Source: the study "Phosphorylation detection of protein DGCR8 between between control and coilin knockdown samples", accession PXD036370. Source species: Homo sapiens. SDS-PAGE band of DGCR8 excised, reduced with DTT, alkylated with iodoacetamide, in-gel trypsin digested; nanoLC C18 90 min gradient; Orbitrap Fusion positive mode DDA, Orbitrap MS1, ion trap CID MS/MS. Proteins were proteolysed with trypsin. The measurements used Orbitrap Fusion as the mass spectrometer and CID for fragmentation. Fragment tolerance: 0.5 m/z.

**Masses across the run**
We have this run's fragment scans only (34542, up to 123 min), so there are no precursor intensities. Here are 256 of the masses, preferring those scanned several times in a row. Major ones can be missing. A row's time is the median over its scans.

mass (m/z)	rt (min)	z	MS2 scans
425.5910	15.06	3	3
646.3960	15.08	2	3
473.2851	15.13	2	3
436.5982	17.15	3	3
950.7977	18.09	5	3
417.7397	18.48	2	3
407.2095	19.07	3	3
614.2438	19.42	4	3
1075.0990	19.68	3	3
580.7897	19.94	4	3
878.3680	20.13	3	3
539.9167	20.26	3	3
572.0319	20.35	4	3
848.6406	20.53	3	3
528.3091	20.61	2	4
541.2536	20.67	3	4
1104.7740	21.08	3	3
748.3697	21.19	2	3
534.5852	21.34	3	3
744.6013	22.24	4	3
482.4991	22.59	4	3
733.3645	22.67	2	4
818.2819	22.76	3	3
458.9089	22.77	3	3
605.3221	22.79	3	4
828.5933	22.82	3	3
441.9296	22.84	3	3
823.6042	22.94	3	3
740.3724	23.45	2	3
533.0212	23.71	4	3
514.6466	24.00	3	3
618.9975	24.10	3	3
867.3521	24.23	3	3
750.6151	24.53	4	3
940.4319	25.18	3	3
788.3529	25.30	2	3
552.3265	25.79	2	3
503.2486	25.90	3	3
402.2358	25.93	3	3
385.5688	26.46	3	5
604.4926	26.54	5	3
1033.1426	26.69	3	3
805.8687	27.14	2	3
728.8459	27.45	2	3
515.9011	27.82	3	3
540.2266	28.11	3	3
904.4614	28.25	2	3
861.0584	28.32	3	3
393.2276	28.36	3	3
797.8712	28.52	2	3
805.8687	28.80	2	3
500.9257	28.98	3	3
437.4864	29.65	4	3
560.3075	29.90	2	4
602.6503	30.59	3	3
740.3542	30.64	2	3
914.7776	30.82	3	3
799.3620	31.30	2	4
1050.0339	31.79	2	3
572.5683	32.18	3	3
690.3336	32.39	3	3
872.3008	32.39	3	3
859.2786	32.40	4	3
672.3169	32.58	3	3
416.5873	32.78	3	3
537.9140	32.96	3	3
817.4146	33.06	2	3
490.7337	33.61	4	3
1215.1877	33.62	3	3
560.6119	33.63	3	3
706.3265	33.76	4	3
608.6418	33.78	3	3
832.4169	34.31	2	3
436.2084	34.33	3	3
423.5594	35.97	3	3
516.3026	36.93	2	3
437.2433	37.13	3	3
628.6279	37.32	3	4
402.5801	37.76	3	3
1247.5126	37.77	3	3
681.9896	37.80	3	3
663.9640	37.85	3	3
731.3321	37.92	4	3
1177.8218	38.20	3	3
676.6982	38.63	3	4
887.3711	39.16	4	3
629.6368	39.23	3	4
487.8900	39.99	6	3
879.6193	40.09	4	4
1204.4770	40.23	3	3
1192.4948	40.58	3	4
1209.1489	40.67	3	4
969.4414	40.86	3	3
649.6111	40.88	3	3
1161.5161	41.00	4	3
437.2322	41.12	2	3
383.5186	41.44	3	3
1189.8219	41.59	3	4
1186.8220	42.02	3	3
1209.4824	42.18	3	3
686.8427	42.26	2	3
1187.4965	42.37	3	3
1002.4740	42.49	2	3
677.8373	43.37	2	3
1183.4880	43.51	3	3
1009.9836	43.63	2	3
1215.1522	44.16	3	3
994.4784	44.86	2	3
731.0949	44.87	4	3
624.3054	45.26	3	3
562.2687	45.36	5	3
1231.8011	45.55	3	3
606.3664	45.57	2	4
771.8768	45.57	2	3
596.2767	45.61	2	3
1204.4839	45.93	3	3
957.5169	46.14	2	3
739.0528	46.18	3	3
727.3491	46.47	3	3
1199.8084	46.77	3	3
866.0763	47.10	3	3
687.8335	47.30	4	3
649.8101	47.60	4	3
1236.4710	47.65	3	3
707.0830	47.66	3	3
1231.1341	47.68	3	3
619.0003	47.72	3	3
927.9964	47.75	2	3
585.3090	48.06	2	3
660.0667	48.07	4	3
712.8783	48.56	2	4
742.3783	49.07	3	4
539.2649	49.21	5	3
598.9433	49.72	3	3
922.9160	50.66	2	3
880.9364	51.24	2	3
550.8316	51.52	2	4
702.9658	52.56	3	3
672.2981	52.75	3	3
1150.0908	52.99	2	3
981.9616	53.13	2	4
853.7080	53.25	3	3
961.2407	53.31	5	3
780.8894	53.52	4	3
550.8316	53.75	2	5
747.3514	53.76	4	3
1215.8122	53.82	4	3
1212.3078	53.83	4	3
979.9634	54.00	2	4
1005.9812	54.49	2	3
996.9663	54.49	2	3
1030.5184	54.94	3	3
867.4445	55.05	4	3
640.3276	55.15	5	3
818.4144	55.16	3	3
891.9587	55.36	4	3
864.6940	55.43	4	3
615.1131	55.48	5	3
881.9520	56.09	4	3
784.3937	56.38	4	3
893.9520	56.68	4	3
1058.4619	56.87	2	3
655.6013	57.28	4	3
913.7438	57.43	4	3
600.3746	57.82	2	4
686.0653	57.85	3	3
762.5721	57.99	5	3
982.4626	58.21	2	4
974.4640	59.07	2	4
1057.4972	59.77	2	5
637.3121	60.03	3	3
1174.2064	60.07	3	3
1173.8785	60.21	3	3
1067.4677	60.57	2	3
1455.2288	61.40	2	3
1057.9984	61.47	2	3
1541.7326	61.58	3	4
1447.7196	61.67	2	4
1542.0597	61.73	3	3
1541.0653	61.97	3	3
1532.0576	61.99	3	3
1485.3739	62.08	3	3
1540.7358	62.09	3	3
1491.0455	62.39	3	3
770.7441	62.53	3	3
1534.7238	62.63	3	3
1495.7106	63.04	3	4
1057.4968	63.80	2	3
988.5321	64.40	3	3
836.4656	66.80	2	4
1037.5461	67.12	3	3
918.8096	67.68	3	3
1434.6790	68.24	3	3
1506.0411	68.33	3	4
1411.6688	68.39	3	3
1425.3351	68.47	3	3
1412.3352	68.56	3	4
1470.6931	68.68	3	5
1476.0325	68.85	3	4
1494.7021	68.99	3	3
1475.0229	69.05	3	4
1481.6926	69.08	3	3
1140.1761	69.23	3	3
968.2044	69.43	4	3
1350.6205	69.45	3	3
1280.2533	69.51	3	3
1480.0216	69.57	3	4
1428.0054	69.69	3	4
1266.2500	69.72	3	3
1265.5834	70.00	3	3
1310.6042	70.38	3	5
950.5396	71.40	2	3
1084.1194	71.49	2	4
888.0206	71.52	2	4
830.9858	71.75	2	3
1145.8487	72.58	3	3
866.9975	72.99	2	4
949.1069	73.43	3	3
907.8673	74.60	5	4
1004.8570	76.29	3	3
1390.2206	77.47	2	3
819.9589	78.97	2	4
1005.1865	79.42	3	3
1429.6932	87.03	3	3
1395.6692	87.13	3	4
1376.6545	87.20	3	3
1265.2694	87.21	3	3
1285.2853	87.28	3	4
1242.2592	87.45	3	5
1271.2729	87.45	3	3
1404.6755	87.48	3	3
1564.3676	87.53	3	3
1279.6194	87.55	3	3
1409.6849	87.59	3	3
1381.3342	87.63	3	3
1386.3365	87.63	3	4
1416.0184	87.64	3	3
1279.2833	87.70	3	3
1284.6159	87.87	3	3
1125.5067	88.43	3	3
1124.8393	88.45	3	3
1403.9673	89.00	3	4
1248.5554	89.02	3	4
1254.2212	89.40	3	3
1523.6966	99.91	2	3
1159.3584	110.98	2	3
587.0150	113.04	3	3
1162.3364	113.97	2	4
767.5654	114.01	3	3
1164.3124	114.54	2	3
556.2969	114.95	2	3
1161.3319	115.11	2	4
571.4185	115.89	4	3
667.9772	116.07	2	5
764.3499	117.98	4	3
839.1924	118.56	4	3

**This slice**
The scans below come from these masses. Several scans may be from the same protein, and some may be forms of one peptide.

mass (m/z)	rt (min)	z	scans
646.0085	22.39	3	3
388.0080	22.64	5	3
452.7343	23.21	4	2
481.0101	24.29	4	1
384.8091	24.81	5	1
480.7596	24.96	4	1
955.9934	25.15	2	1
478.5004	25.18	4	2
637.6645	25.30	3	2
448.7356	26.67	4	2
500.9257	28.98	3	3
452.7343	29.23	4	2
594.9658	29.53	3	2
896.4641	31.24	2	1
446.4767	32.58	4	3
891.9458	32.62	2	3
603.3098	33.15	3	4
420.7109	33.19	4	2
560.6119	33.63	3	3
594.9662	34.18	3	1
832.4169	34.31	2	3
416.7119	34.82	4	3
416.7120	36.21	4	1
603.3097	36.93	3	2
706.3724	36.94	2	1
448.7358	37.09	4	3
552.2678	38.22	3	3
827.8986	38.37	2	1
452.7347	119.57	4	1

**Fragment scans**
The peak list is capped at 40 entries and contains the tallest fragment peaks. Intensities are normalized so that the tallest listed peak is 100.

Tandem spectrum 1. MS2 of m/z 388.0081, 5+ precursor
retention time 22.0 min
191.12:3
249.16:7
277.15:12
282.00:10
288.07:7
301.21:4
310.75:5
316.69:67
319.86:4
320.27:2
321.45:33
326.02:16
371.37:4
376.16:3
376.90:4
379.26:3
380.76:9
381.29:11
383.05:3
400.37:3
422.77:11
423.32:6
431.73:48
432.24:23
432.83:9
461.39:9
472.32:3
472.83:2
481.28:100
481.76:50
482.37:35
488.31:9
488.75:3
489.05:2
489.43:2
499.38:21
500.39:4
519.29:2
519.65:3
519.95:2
Ranking:
  KHDPPLSSIPC(cam)LH(ox)YKK | outside chance, 30%
Explained peaks: b3 at 381.29; b8^2 at 431.73; b9^2 at 488.31; b9^3 at 326.02; b2-NH3 at 249.16; b8-H2O^2 at 422.77

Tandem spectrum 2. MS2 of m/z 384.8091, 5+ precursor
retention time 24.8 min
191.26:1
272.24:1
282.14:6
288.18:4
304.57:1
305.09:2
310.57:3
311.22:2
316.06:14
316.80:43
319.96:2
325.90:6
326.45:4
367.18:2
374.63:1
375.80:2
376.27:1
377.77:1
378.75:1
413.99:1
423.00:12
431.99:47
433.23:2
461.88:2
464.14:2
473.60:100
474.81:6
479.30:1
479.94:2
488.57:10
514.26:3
Ranking:
  KHDPPLSSIPC(cam)LHYKK | uncertain, 60%
Explained peaks: y7^2 at 473.60; b8^2 at 431.99; b9^2 at 488.57; b8-H2O^2 at 423.00

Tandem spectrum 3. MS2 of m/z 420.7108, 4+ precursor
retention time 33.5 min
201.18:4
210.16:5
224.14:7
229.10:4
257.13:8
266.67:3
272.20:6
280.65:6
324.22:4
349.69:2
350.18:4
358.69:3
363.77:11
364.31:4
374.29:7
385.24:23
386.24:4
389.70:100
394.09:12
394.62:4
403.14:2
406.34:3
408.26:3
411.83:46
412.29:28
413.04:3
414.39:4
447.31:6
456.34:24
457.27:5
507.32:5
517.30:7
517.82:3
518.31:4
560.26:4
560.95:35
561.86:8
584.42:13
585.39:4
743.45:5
Ranking:
  HDPPLSSIPC(cam)LH(ox)YK | outside chance, 25%
  HDPPLSSIP(ox)C(cam)LHYK | outside chance, 10%
The peaks do not settle the modification site.
Explained peaks for the leading candidate: y8^2 at 517.30; y9^2 at 560.95; y10^3 at 411.83; b3 at 350.18; b4 at 447.31; b5 at 560.26

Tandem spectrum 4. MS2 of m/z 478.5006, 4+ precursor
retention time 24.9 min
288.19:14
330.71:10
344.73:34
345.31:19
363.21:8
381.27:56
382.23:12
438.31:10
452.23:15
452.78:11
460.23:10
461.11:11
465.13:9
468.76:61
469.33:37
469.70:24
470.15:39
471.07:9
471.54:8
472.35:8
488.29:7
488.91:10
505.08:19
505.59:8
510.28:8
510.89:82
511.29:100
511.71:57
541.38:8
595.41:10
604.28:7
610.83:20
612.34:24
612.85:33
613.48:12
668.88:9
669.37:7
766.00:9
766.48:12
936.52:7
Ranking:
  KHDPPLSSIPC(triox)LHYKK | favoured, 80%
Explained peaks: y3 at 438.31; y7 at 936.52; y7^2 at 468.76; y13^2 at 766.00; y13^3 at 511.29; b3 at 381.27; b9^2 at 488.29; b3-H2O at 363.21; b4-H2O at 460.23; b6^2 or y5^2 at 344.73; y10^2 or b11^2 at 612.34; y11^2 or b12^2 at 668.88; b3+i at 382.23

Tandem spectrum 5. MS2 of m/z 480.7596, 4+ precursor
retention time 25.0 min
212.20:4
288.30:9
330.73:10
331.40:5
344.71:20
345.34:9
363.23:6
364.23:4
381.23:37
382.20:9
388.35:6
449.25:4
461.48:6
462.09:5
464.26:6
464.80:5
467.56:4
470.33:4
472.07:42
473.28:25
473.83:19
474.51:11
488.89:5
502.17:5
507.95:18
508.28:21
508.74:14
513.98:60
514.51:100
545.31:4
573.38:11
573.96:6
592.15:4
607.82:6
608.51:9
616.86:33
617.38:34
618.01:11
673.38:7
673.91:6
Ranking:
  KHDPPLSSIPC(cam)LHYKK | secure, 99%
Explained peaks: y9^2 at 573.38; y13^3 at 513.98; b3 at 381.23; b7^2 at 388.35; b3-H2O at 363.23; b6^2 or y5^2 at 344.71; y10^2 or b11^2 at 616.86; b3+i at 382.20

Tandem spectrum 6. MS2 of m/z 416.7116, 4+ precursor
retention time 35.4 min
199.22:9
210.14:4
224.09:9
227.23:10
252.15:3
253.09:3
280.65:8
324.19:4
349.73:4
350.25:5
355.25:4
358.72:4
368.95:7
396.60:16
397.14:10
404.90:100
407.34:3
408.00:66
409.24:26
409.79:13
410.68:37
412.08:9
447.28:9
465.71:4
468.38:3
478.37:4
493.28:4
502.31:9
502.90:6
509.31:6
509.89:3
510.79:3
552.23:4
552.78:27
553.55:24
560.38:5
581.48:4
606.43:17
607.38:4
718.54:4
Ranking:
  HDPPLSSIPC(cam)LHYK | secure, 99%
Explained peaks: y8^2 at 509.31; b3 at 350.25; b6^2 at 324.19; b4^2 or y3^2 at 224.09; y3 or b4 at 447.28; b10^2 or y9^2 at 552.78

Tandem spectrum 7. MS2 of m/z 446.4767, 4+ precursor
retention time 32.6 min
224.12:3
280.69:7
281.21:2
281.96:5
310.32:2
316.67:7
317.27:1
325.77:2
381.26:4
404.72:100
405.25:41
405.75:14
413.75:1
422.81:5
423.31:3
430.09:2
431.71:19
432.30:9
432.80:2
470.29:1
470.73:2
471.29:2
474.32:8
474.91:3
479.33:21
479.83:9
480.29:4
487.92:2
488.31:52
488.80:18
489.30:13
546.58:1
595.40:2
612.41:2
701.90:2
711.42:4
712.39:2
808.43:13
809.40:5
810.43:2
Ranking:
  KHDPPLSSIPC(triox)LHYK | probable, 90%
Explained peaks: y2 at 310.32; y4^2 at 280.69; y5 at 711.42; y6 at 808.43; y6^2 at 404.72; b3 at 381.26; b8^2 at 431.71; b9^2 at 488.31; b8-H2O^2 at 422.81; b9-H2O^2 at 479.33; y5+i at 712.39; y6+i at 809.40

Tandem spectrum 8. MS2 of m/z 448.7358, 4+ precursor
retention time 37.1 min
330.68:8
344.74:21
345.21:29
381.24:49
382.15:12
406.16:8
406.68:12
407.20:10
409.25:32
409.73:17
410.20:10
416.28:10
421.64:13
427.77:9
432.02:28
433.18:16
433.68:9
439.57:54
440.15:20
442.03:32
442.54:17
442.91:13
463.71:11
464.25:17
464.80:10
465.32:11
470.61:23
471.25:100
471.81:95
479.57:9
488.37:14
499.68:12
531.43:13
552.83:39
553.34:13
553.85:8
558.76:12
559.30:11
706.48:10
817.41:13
Against scan 7, the neutral mass is about 9.04 Da heavier. Recurring here: scan 7's b3, b8^2 and b9^2. Moved by the same mass, divided by the ion's charge: that scan's y6 to 817.41, y6^2 to 409.25.
Ranking:
  KHDPPLSSIPC(cam)LHYK | probable, 90%
Explained peaks: y6 at 817.41; y6^2 at 409.25; y9^2 at 552.83; y12^2 at 706.48; y12^3 at 471.25; b3 at 381.24; b6^2 at 344.74; b8^2 at 432.02; b9^2 at 488.37; b3+i at 382.15

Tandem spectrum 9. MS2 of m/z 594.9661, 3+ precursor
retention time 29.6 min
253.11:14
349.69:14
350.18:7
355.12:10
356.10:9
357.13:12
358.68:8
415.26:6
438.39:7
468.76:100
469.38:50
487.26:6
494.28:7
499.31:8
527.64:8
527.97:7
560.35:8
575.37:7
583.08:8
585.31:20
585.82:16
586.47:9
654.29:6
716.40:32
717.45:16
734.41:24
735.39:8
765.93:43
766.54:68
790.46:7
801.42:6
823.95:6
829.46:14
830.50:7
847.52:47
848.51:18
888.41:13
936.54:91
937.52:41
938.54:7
Ranking:
  HDPPLSSIPC(triox)LHYKK | probable, 85%
Explained peaks: y3 at 438.39; y4 at 575.37; y7 at 936.54; y7^2 at 468.76; y13^2 at 765.93; b2 at 253.11; b3 at 350.18; b5 at 560.35; b7 at 734.41; b8 at 847.52; b7-H2O at 716.40; b7-H2O^2 at 358.68; b8-H2O at 829.46; b8-H2O^2 at 415.26; b7+i at 735.39; b8-H2O+i at 830.50; b8+i at 848.51; y7+i at 937.52

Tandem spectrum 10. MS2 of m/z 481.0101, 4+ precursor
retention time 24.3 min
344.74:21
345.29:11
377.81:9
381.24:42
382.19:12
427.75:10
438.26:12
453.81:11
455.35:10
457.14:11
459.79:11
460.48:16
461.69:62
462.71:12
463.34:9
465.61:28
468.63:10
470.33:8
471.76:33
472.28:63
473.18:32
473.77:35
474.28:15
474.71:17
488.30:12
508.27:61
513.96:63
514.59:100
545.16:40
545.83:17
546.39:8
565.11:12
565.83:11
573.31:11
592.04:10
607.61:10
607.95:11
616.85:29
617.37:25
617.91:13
Ranking:
  KHDPPLSSIPC(cam)LHYKK picked at isotope +1 | favoured, 70%
Explained peaks: y3 at 438.26; y9^2 at 573.31; b3 at 381.24; b9^2 at 488.30; y10^2 or b11^2 at 616.85; b3+i at 382.19

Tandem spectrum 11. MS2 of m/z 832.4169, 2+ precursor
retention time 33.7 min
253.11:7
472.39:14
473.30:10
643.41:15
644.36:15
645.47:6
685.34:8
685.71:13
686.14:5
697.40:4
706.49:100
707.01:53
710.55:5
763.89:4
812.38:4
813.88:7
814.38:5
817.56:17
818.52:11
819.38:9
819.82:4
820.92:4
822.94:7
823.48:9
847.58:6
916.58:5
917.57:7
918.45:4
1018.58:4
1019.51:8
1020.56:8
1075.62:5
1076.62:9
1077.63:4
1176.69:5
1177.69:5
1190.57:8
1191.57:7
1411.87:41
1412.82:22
Compared with scan 8, the neutral mass is about 128.09 Da lighter. The peaks in common include that scan's y6 and y12^2. Shifted by that mass: scan 8's b3 to 253.11 (b2 here).
Ranking:
  HDPPLSSIPC(cam)LHYK | probable, 90%
Explained peaks: y6 at 817.56; y12 at 1411.87; y12^2 at 706.49; y13^2 at 763.89; b2 at 253.11; b8 at 847.58; a9 at 916.58; a10 at 1076.62; p-H2O^2 at 823.48; y6+i at 818.52; y12+i at 1412.82

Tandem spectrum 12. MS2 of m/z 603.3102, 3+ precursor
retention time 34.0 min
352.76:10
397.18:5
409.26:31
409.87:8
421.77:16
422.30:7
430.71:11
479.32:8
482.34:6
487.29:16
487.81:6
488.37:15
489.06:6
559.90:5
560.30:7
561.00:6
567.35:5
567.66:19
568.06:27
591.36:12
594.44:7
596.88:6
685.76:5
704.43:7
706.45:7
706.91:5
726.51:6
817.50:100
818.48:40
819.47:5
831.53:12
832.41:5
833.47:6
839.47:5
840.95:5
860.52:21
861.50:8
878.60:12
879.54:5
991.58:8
Compared with scan 8, this peptide measures about 15.99 Da heavier. The peaks in common include scan 8's y6, y6^2 and y12^2. Moved by the same mass, divided by the ion's charge: scan 8's b3 to 397.18, b6^2 to 352.76.
Ranking:
  KH(ox)DPPLSSIPC(cam)LHYK | uncertain, 55%
Explained peaks: y4 at 560.30; y6 at 817.50; y6^2 at 409.26; y12^2 at 706.45; b3 at 397.18; b5 at 591.36; b6 at 704.43; b6^2 at 352.76; b8 at 878.60; b9 at 991.58; b8-H2O at 860.52; b8-H2O^2 at 430.71; b9-H2O^2 at 487.29; b14^2 or y14-H2O^2 at 831.53; y6+i at 818.48; b8-H2O+i at 861.50; b8+i at 879.54

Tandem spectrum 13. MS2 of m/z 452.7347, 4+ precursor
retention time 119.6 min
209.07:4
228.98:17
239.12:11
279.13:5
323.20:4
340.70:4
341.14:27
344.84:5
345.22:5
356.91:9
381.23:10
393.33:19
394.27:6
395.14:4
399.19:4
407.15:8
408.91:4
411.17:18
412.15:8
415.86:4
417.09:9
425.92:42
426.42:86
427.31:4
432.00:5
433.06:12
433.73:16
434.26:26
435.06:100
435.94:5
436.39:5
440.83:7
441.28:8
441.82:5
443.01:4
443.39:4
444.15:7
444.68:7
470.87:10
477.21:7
Ranking: none found

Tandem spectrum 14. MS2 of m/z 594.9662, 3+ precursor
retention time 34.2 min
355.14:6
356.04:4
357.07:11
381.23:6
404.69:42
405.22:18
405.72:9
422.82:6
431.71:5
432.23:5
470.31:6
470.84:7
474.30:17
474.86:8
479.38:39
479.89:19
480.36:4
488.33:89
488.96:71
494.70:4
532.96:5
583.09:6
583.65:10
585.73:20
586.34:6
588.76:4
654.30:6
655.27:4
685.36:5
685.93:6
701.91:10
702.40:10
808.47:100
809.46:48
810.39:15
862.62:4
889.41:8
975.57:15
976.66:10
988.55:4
Ranking:
  KHDPPLSSIPC(triox)LHYK | outside chance, 35%
Explained peaks: y6 at 808.47; y6^2 at 404.69; y12^2 at 701.91; b3 at 381.23; b8 at 862.62; b8^2 at 431.71; b9 at 975.57; b9^2 at 488.33; b8-H2O^2 at 422.82; b9-H2O^2 at 479.38; y6+i at 809.46; b9+i at 976.66

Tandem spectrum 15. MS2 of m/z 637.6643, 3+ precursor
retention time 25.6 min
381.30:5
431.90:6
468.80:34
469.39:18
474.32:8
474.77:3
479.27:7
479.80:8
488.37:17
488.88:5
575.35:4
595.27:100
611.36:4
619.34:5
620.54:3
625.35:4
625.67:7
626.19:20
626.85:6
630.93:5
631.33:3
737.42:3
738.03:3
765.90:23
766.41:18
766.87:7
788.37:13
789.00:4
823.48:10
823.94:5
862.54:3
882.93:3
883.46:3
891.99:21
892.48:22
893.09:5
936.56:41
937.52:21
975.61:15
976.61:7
Against scan 7, this peptide measures about 128.09 Da heavier. Shared peaks include scan 7's b3, b8^2 and b9^2. Moved by the same mass, divided by the ion's charge: scan 7's y6 to 936.56 (y7 here), y6^2 to 468.80 (y7^2 here).
Ranking:
  KHDPPLSSIPC(triox)LHYKK | probable, 85%
Explained peaks: y7 at 936.56; y7^2 at 468.80; y13^2 at 765.90; y14^2 at 823.48; y15^2 at 891.99; y15^3 at 595.27; b3 at 381.30; b8 at 862.54; b8^2 at 431.90; b9 at 975.61; b9^2 at 488.37; b13^2 at 737.42; y7+i at 937.52; b9+i at 976.61

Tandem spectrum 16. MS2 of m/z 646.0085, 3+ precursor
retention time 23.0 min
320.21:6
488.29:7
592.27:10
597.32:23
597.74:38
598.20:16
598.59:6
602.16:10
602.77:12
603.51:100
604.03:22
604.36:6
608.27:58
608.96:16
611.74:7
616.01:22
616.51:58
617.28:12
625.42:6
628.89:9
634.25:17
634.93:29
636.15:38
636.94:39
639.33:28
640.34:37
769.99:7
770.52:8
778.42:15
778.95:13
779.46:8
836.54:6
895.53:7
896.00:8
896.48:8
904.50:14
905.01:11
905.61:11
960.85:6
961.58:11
Ranking: none found

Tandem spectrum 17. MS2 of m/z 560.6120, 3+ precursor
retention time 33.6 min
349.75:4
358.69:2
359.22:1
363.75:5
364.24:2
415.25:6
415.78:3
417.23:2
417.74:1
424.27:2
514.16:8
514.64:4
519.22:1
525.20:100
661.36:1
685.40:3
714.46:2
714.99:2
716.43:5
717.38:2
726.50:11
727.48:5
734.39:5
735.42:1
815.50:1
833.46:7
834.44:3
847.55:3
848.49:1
Ranking:
  HDPPLSSIPC(cam)LH(ox)YK | outside chance, 30%
  HDPPLSSIP(ox)C(cam)LHYK | outside chance, 10%
The peaks do not settle the modification site.
Explained peaks for the leading candidate: y6 at 833.46; y12^2 at 714.46; b7 at 734.39; b8 at 847.55; b7-H2O at 716.43; b8-H2O^2 at 415.25; b7-H2O+i at 717.38; b7+i at 735.42; y6+i at 834.44; b8+i at 848.49

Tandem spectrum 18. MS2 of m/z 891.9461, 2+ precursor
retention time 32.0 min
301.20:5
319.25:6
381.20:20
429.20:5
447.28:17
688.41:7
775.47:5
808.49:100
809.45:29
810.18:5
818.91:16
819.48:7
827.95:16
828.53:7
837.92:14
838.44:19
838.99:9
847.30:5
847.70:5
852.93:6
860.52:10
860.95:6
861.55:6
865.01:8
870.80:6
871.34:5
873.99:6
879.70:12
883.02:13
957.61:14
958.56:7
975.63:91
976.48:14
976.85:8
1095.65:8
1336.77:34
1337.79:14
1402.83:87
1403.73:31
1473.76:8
Relative to scan 15, this peptide measures about 128.09 Da lighter. The peaks in common include scan 15's b3 and b9. Moved by the same mass, divided by the ion's charge: that scan's y7 to 808.49 (y6 here), y15^2 to 827.95 (y14^2 here).
Ranking:
  KHDPPLSSIPC(triox)LHYK | probable, 85%
Explained peaks: y3 at 447.28; y6 at 808.49; y9 at 1095.65; y12 at 1402.83; y14^2 at 827.95; b3 at 381.20; b6 at 688.41; b7 at 775.47; b9 at 975.63; b12 at 1336.77; b13 at 1473.76; y3-H2O at 429.20; b9-H2O at 957.61; b14^2 or y14-H2O^2 at 818.91; p-H2O^2 at 883.02; y6+i at 809.45; b9+i at 976.48; b12+i at 1337.79; y12+i at 1403.73

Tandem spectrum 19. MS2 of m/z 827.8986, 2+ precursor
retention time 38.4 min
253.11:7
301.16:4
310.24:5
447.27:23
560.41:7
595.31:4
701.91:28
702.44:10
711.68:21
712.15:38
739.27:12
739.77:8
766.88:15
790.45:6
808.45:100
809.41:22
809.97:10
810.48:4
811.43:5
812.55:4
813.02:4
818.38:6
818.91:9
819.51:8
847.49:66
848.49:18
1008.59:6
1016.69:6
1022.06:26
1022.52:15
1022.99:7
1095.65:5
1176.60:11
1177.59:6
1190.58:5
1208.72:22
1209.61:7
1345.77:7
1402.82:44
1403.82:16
Relative to scan 11, this peptide measures about 9.04 Da lighter. The peaks in common include that scan's b2 and b8. Moved by the same mass, divided by the ion's charge: that scan's y6 to 808.45, y12 to 1402.82, y12^2 to 701.91.
Ranking:
  HDPPLSSIPC(triox)LHYK | probable, 85%
Explained peaks: y2 at 310.24; y6 at 808.45; y8 at 1008.59; y12 at 1402.82; y12^2 at 701.91; b2 at 253.11; b8 at 847.49; b12 at 1345.77; y6-H2O at 790.45; b4 or y3 at 447.27; y10 or b11 at 1208.72; p-H2O^2 at 818.91; y6+i at 809.41; b8+i at 848.49; y12+i at 1403.82

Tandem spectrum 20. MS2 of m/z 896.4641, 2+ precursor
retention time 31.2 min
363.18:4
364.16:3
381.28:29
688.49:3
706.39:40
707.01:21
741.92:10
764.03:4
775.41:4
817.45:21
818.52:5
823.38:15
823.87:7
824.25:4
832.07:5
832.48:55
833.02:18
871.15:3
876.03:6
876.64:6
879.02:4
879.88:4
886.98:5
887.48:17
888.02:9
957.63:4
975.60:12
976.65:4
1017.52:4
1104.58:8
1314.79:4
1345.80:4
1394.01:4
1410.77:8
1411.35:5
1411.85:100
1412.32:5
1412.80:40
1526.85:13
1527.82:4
Same neutral mass as scan 8, at another charge, but 6 min earlier. Shared peaks include that scan's b3, y6 and y12^2.
Ranking:
  KHDPPLSSIPC(cam)LHYK | secure, 99%
Explained peaks: y6 at 817.45; y8 at 1017.52; y9 at 1104.58; y11 at 1314.79; y12 at 1411.85; y12^2 at 706.39; y13 at 1526.85; y13^2 at 764.03; y14^2 at 832.48; b3 at 381.28; b6 at 688.49; b7 at 775.41; b9 at 975.60; b12 at 1345.80; b13^2 at 741.92; b3-H2O at 363.18; b9-H2O at 957.63; b14^2 or y14-H2O^2 at 823.38; p-H2O^2 at 887.48; y6+i at 818.52; b9+i at 976.65; y13+i at 1527.82

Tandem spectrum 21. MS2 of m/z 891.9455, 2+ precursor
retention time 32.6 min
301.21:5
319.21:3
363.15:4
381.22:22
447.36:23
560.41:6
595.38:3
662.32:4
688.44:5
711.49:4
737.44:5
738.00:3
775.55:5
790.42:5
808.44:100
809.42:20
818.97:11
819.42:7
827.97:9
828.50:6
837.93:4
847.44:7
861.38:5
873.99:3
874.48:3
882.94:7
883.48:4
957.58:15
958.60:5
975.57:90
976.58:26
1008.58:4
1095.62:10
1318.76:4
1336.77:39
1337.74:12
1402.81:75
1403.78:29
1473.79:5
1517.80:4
The same precursor as scan 18. Recurring here: scan 18's b9, b12, b13, y3, y6, y9, y12 and y14^2.
Ranking:
  KHDPPLSSIPC(triox)LHYK | probable, 90%
Explained peaks: y3 at 447.36; y4 at 560.41; y5 at 711.49; y6 at 808.44; y8 at 1008.58; y9 at 1095.62; y12 at 1402.81; y13 at 1517.80; y14^2 at 827.97; b3 at 381.22; b6 at 688.44; b7 at 775.55; b9 at 975.57; b12 at 1336.77; b13 at 1473.79; b13^2 at 737.44; y6-H2O at 790.42; b3-H2O at 363.15; b9-H2O at 957.58; b12-H2O at 1318.76; b14^2 or y14-H2O^2 at 818.97; p-H2O^2 at 882.94; y6+i at 809.42; b9+i at 976.58; b12+i at 1337.74; y12+i at 1403.78

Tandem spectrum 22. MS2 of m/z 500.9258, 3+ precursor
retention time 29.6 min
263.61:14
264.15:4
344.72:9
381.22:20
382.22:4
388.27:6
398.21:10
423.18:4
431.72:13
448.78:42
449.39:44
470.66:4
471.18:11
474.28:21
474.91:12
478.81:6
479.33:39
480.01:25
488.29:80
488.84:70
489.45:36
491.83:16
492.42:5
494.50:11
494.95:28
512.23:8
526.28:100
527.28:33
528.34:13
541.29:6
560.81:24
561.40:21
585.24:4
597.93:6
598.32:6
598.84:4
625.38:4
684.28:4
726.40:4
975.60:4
Against scan 20, this peptide measures about 291.16 Da lighter. Recurring here: scan 20's b3 and b9. Moved by the same mass, divided by the ion's charge: that scan's y6 to 526.28 (y4 here), y8 to 726.40 (y6 here), y12^2 to 560.81 (y10^2 here).
Ranking:
  KHDPPLSSIPC(cam)LH | secure, 99%
Explained peaks: y4 at 526.28; y4^2 at 263.61; y6 at 726.40; y9^2 at 512.23; y10^2 at 560.81; b3 at 381.22; b6^2 at 344.72; b7^2 at 388.27; b8^2 at 431.72; b9 at 975.60; b9^2 at 488.29; b12^3 at 449.39; y7-H2O^2 at 398.21; b9-H2O^2 at 479.33; p-H2O^3 at 494.95; b3+i at 382.22; y4+i at 527.28

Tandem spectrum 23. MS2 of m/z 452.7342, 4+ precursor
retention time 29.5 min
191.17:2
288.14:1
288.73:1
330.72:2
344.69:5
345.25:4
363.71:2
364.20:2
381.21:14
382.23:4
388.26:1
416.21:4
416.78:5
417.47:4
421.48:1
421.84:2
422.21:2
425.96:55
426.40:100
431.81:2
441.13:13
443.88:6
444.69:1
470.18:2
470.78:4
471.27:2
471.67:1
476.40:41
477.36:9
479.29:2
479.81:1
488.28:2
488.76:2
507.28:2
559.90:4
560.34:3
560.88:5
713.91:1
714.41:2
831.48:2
Ranking:
  KHDPPLSSIPC(cam)LH(ox)YK | uncertain, 45%
  KHDPPLSSIP(ox)C(cam)LHYK | outside chance, 30%
The peaks do not settle the modification site.
Explained peaks for the leading candidate: y6^2 at 417.47; b3 at 381.21; b6^2 at 344.69; b9^2 at 488.28; b3+i at 382.23

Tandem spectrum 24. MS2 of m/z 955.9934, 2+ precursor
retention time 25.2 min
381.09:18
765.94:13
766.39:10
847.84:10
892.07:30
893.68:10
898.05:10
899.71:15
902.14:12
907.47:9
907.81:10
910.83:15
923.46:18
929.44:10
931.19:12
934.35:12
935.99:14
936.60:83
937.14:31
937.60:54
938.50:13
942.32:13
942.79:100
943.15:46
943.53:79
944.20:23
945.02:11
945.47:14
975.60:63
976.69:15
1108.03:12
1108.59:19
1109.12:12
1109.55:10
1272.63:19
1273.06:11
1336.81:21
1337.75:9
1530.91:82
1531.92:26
Ranking:
  KHDPPLSSIPC(triox)LHYKK | outside chance, 30%
Explained peaks: y7 at 936.60; y11 at 1336.81; y13 at 1530.91; y13^2 at 765.94; y15^2 at 892.07; b9 at 975.60; b9+i at 976.69; y11+i at 1337.75; y13+i at 1531.92

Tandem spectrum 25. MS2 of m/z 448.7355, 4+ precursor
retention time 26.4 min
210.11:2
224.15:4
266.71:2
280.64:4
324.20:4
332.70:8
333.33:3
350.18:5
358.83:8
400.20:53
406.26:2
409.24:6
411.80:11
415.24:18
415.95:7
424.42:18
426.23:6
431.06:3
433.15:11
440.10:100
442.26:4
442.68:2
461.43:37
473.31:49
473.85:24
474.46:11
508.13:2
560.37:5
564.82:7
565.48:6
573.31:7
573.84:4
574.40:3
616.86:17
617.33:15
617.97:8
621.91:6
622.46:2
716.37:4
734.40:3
Relative to scan 9, this peptide measures about 9.04 Da heavier. The peaks in common include scan 9's b3, b5 and b7. Moved by the same mass, divided by the ion's charge: scan 9's y7^2 to 473.31.
Ranking:
  HDPPLSSIPC(cam)LHYKK | probable, 90%
Explained peaks: y7^2 at 473.31; y9^2 at 573.31; y10^2 at 616.86; y10^3 at 411.80; b3 at 350.18; b5 at 560.37; b7 at 734.40; b8^2 at 424.42; b8-H2O^2 at 415.24

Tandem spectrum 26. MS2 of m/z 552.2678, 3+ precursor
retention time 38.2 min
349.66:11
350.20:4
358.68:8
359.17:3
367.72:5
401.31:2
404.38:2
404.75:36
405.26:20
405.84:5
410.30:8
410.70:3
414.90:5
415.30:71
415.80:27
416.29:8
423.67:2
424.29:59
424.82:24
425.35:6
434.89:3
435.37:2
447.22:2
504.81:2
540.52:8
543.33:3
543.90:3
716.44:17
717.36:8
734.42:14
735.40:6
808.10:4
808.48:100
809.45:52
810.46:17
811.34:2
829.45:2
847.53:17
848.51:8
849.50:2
Ranking: no confident match

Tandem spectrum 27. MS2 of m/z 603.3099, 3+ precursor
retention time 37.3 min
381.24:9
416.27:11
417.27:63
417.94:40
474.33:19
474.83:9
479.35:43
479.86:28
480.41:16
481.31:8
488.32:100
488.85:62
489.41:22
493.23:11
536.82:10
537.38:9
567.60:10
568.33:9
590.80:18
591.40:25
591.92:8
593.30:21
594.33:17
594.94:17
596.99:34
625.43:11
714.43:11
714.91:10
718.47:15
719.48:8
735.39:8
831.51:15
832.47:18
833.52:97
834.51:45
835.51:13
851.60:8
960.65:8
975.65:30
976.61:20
Ranking:
  KHDPPLSSIPC(cam)LH(ox)YK | outside chance, 35%
Explained peaks: y6 at 833.52; y6^2 at 417.27; y12^2 at 714.43; b3 at 381.24; b9 at 975.65; b9^2 at 488.32; b10^2 at 536.82; b9-H2O^2 at 479.35; b14^2 or y14-H2O^2 at 831.51; y6+i at 834.51; b9+i at 976.61

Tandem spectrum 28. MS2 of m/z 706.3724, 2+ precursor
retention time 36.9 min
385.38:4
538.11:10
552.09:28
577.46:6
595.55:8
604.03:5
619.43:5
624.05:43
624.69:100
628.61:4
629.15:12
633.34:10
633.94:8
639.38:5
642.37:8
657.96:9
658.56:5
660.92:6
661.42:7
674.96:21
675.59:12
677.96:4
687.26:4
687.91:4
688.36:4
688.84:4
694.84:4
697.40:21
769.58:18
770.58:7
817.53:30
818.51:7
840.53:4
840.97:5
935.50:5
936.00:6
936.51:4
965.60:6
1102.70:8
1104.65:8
Against scan 20, this peptide measures about 380.18 Da lighter. Recurring here: that scan's y6 and y9. Moved by the same mass, divided by the ion's charge: that scan's b9 to 595.55 (b6 here), b12 to 965.60 (b9 here), b13^2 to 552.09 (b10^2 here).
Ranking:
  PPLSSIPC(cam)LHYK | secure, 98%
Explained peaks: y6 at 817.53; y9 at 1104.65; y11^2 at 657.96; b6 at 595.55; b9 at 965.60; b10 at 1102.70; b10^2 at 552.09; b11^2 at 633.34; b6-H2O at 577.46; b11-H2O^2 at 624.69; p-H2O^2 at 697.40; y6+i at 818.51

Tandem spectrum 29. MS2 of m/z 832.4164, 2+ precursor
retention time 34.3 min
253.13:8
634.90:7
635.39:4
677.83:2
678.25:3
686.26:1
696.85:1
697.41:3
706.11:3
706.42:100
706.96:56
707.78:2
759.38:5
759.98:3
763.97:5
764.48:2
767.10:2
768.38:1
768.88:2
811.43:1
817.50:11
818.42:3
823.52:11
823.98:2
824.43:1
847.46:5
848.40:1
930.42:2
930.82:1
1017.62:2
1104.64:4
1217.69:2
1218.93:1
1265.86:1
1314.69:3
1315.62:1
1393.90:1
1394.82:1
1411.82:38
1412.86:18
Same precursor as scan 11. Shared peaks include that scan's b2, b8, y6, y12, y12^2 and y13^2.
Ranking:
  HDPPLSSIPC(cam)LHYK | secure, 99%
Explained peaks: y6 at 817.50; y7 at 930.42; y8 at 1017.62; y11 at 1314.69; y12 at 1411.82; y12^2 at 706.42; y13^2 at 763.97; b2 at 253.13; b8 at 847.46; b13^2 at 759.38; y12-H2O^2 at 697.41; p-H2O^2 at 823.52; y6+i at 818.42; b8+i at 848.40; y11+i at 1315.62; y12+i at 1412.86

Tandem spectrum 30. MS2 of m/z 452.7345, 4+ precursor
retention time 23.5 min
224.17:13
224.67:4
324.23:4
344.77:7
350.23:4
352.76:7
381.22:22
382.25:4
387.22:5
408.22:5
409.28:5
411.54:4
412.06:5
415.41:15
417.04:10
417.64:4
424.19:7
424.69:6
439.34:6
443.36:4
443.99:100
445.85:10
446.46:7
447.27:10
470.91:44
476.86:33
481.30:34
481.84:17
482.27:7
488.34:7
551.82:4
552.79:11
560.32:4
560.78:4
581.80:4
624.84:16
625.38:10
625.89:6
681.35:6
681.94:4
Ranking:
  HDPPLSSIP(ox)C(cam)LHYKK | uncertain, 40%
  HDPPLSSIPC(cam)LH(ox)YKK | outside chance, 30%
The peaks do not settle the modification site.
Explained peaks for the leading candidate: y10^2 at 624.84; y10^3 at 417.04; y11^2 at 681.35; b3 at 350.23; b4 at 447.27; b4^2 at 224.17; b5 at 560.32; b8^2 at 424.19; b10^2 at 560.78; b8-H2O^2 at 415.41

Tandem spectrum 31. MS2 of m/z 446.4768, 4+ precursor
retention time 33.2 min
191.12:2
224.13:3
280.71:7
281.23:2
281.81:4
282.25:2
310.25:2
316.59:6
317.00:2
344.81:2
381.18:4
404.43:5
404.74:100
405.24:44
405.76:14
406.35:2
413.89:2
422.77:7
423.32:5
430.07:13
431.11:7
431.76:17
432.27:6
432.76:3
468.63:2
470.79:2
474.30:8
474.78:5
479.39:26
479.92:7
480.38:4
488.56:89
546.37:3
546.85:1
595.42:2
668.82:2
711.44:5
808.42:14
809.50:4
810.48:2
The same precursor as scan 7. The peaks in common include scan 7's b3, b8^2, b9^2, y4^2, y5, y6 and y6^2.
Ranking:
  KHDPPLSSIPC(triox)LHYK | probable, 90%
Explained peaks: y3^2 at 224.13; y4^2 at 280.71; y5 at 711.44; y6 at 808.42; y6^2 at 404.74; b3 at 381.18; b8^2 at 431.76; b9^2 at 488.56; b12^2 at 668.82; b9-H2O^2 at 479.39; y11-H2O^3 or y3-NH3 at 430.07; y6+i at 809.50

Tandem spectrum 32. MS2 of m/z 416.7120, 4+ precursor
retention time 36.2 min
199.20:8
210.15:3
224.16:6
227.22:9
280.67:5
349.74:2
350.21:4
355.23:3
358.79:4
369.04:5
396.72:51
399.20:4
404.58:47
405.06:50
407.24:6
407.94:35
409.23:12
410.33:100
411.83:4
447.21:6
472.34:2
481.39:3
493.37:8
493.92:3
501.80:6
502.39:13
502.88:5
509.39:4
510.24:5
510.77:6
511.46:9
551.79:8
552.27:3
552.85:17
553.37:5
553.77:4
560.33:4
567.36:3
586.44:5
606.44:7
Ranking:
  HDPPLSSIPC(cam)LHYK | probable, 90%
Explained peaks: y6^2 at 409.23; b3 at 350.21; y9^2 or b10^2 at 552.85

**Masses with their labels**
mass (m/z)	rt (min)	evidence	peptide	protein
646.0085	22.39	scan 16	unknown	-
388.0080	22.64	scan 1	KHDPPLSSIPC(cam)LH(ox)YKK (only a guess)	DGCR8, if the peptide is right
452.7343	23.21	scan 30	HDPPLSSIP(ox)C(cam)LHYKK (only a guess)	DGCR8, if the peptide is right
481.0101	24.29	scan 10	KHDPPLSSIPC(cam)LHYKK picked at isotope +1 (uncertain)	DGCR8, if the peptide is right
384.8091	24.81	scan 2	KHDPPLSSIPC(cam)LHYKK (uncertain)	DGCR8, if the peptide is right
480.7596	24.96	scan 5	KHDPPLSSIPC(cam)LHYKK	DGCR8
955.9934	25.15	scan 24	KHDPPLSSIPC(triox)LHYKK (only a guess)	DGCR8, if the peptide is right
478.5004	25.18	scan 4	KHDPPLSSIPC(triox)LHYKK (uncertain)	DGCR8, if the peptide is right
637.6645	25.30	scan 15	KHDPPLSSIPC(triox)LHYKK	DGCR8
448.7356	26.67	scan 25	HDPPLSSIPC(cam)LHYKK	DGCR8
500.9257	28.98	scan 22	KHDPPLSSIPC(cam)LH	DGCR8
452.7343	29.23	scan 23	KHDPPLSSIPC(cam)LH(ox)YK (only a guess)	DGCR8, if the peptide is right
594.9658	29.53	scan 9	HDPPLSSIPC(triox)LHYKK	DGCR8
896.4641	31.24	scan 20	KHDPPLSSIPC(cam)LHYK	DGCR8
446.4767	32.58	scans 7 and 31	KHDPPLSSIPC(triox)LHYK	DGCR8
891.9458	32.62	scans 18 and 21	KHDPPLSSIPC(triox)LHYK	DGCR8
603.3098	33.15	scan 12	KH(ox)DPPLSSIPC(cam)LHYK (uncertain)	DGCR8, if the peptide is right
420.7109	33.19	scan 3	HDPPLSSIPC(cam)LH(ox)YK (only a guess)	DGCR8, if the peptide is right
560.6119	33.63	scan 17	HDPPLSSIPC(cam)LH(ox)YK (only a guess)	DGCR8, if the peptide is right
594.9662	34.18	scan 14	KHDPPLSSIPC(triox)LHYK (only a guess)	DGCR8, if the peptide is right
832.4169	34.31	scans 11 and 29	HDPPLSSIPC(cam)LHYK	DGCR8
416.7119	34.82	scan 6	HDPPLSSIPC(cam)LHYK	DGCR8
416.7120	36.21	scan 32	HDPPLSSIPC(cam)LHYK	DGCR8
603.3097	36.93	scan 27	KHDPPLSSIPC(cam)LH(ox)YK (only a guess)	DGCR8, if the peptide is right
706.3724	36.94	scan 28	PPLSSIPC(cam)LHYK	DGCR8
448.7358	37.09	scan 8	KHDPPLSSIPC(cam)LHYK	DGCR8
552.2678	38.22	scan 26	unknown	-
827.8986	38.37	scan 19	HDPPLSSIPC(triox)LHYK	DGCR8
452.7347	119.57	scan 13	unknown	-

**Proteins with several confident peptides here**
- Scans 5, 6, 7, 8, 9, 11, 15, 18, 19, 20, 21, 22, 25, 28, 29, 31 and 32: 6 peptides of Microprocessor complex subunit DGCR8 (DGCR8, Q8WYQ5). These scans cover residues 342-357 of its 773 residues. Scans 1, 2, 3, 4, 10, 12, 14, 17, 23, 24, 27 and 30 may belong here too.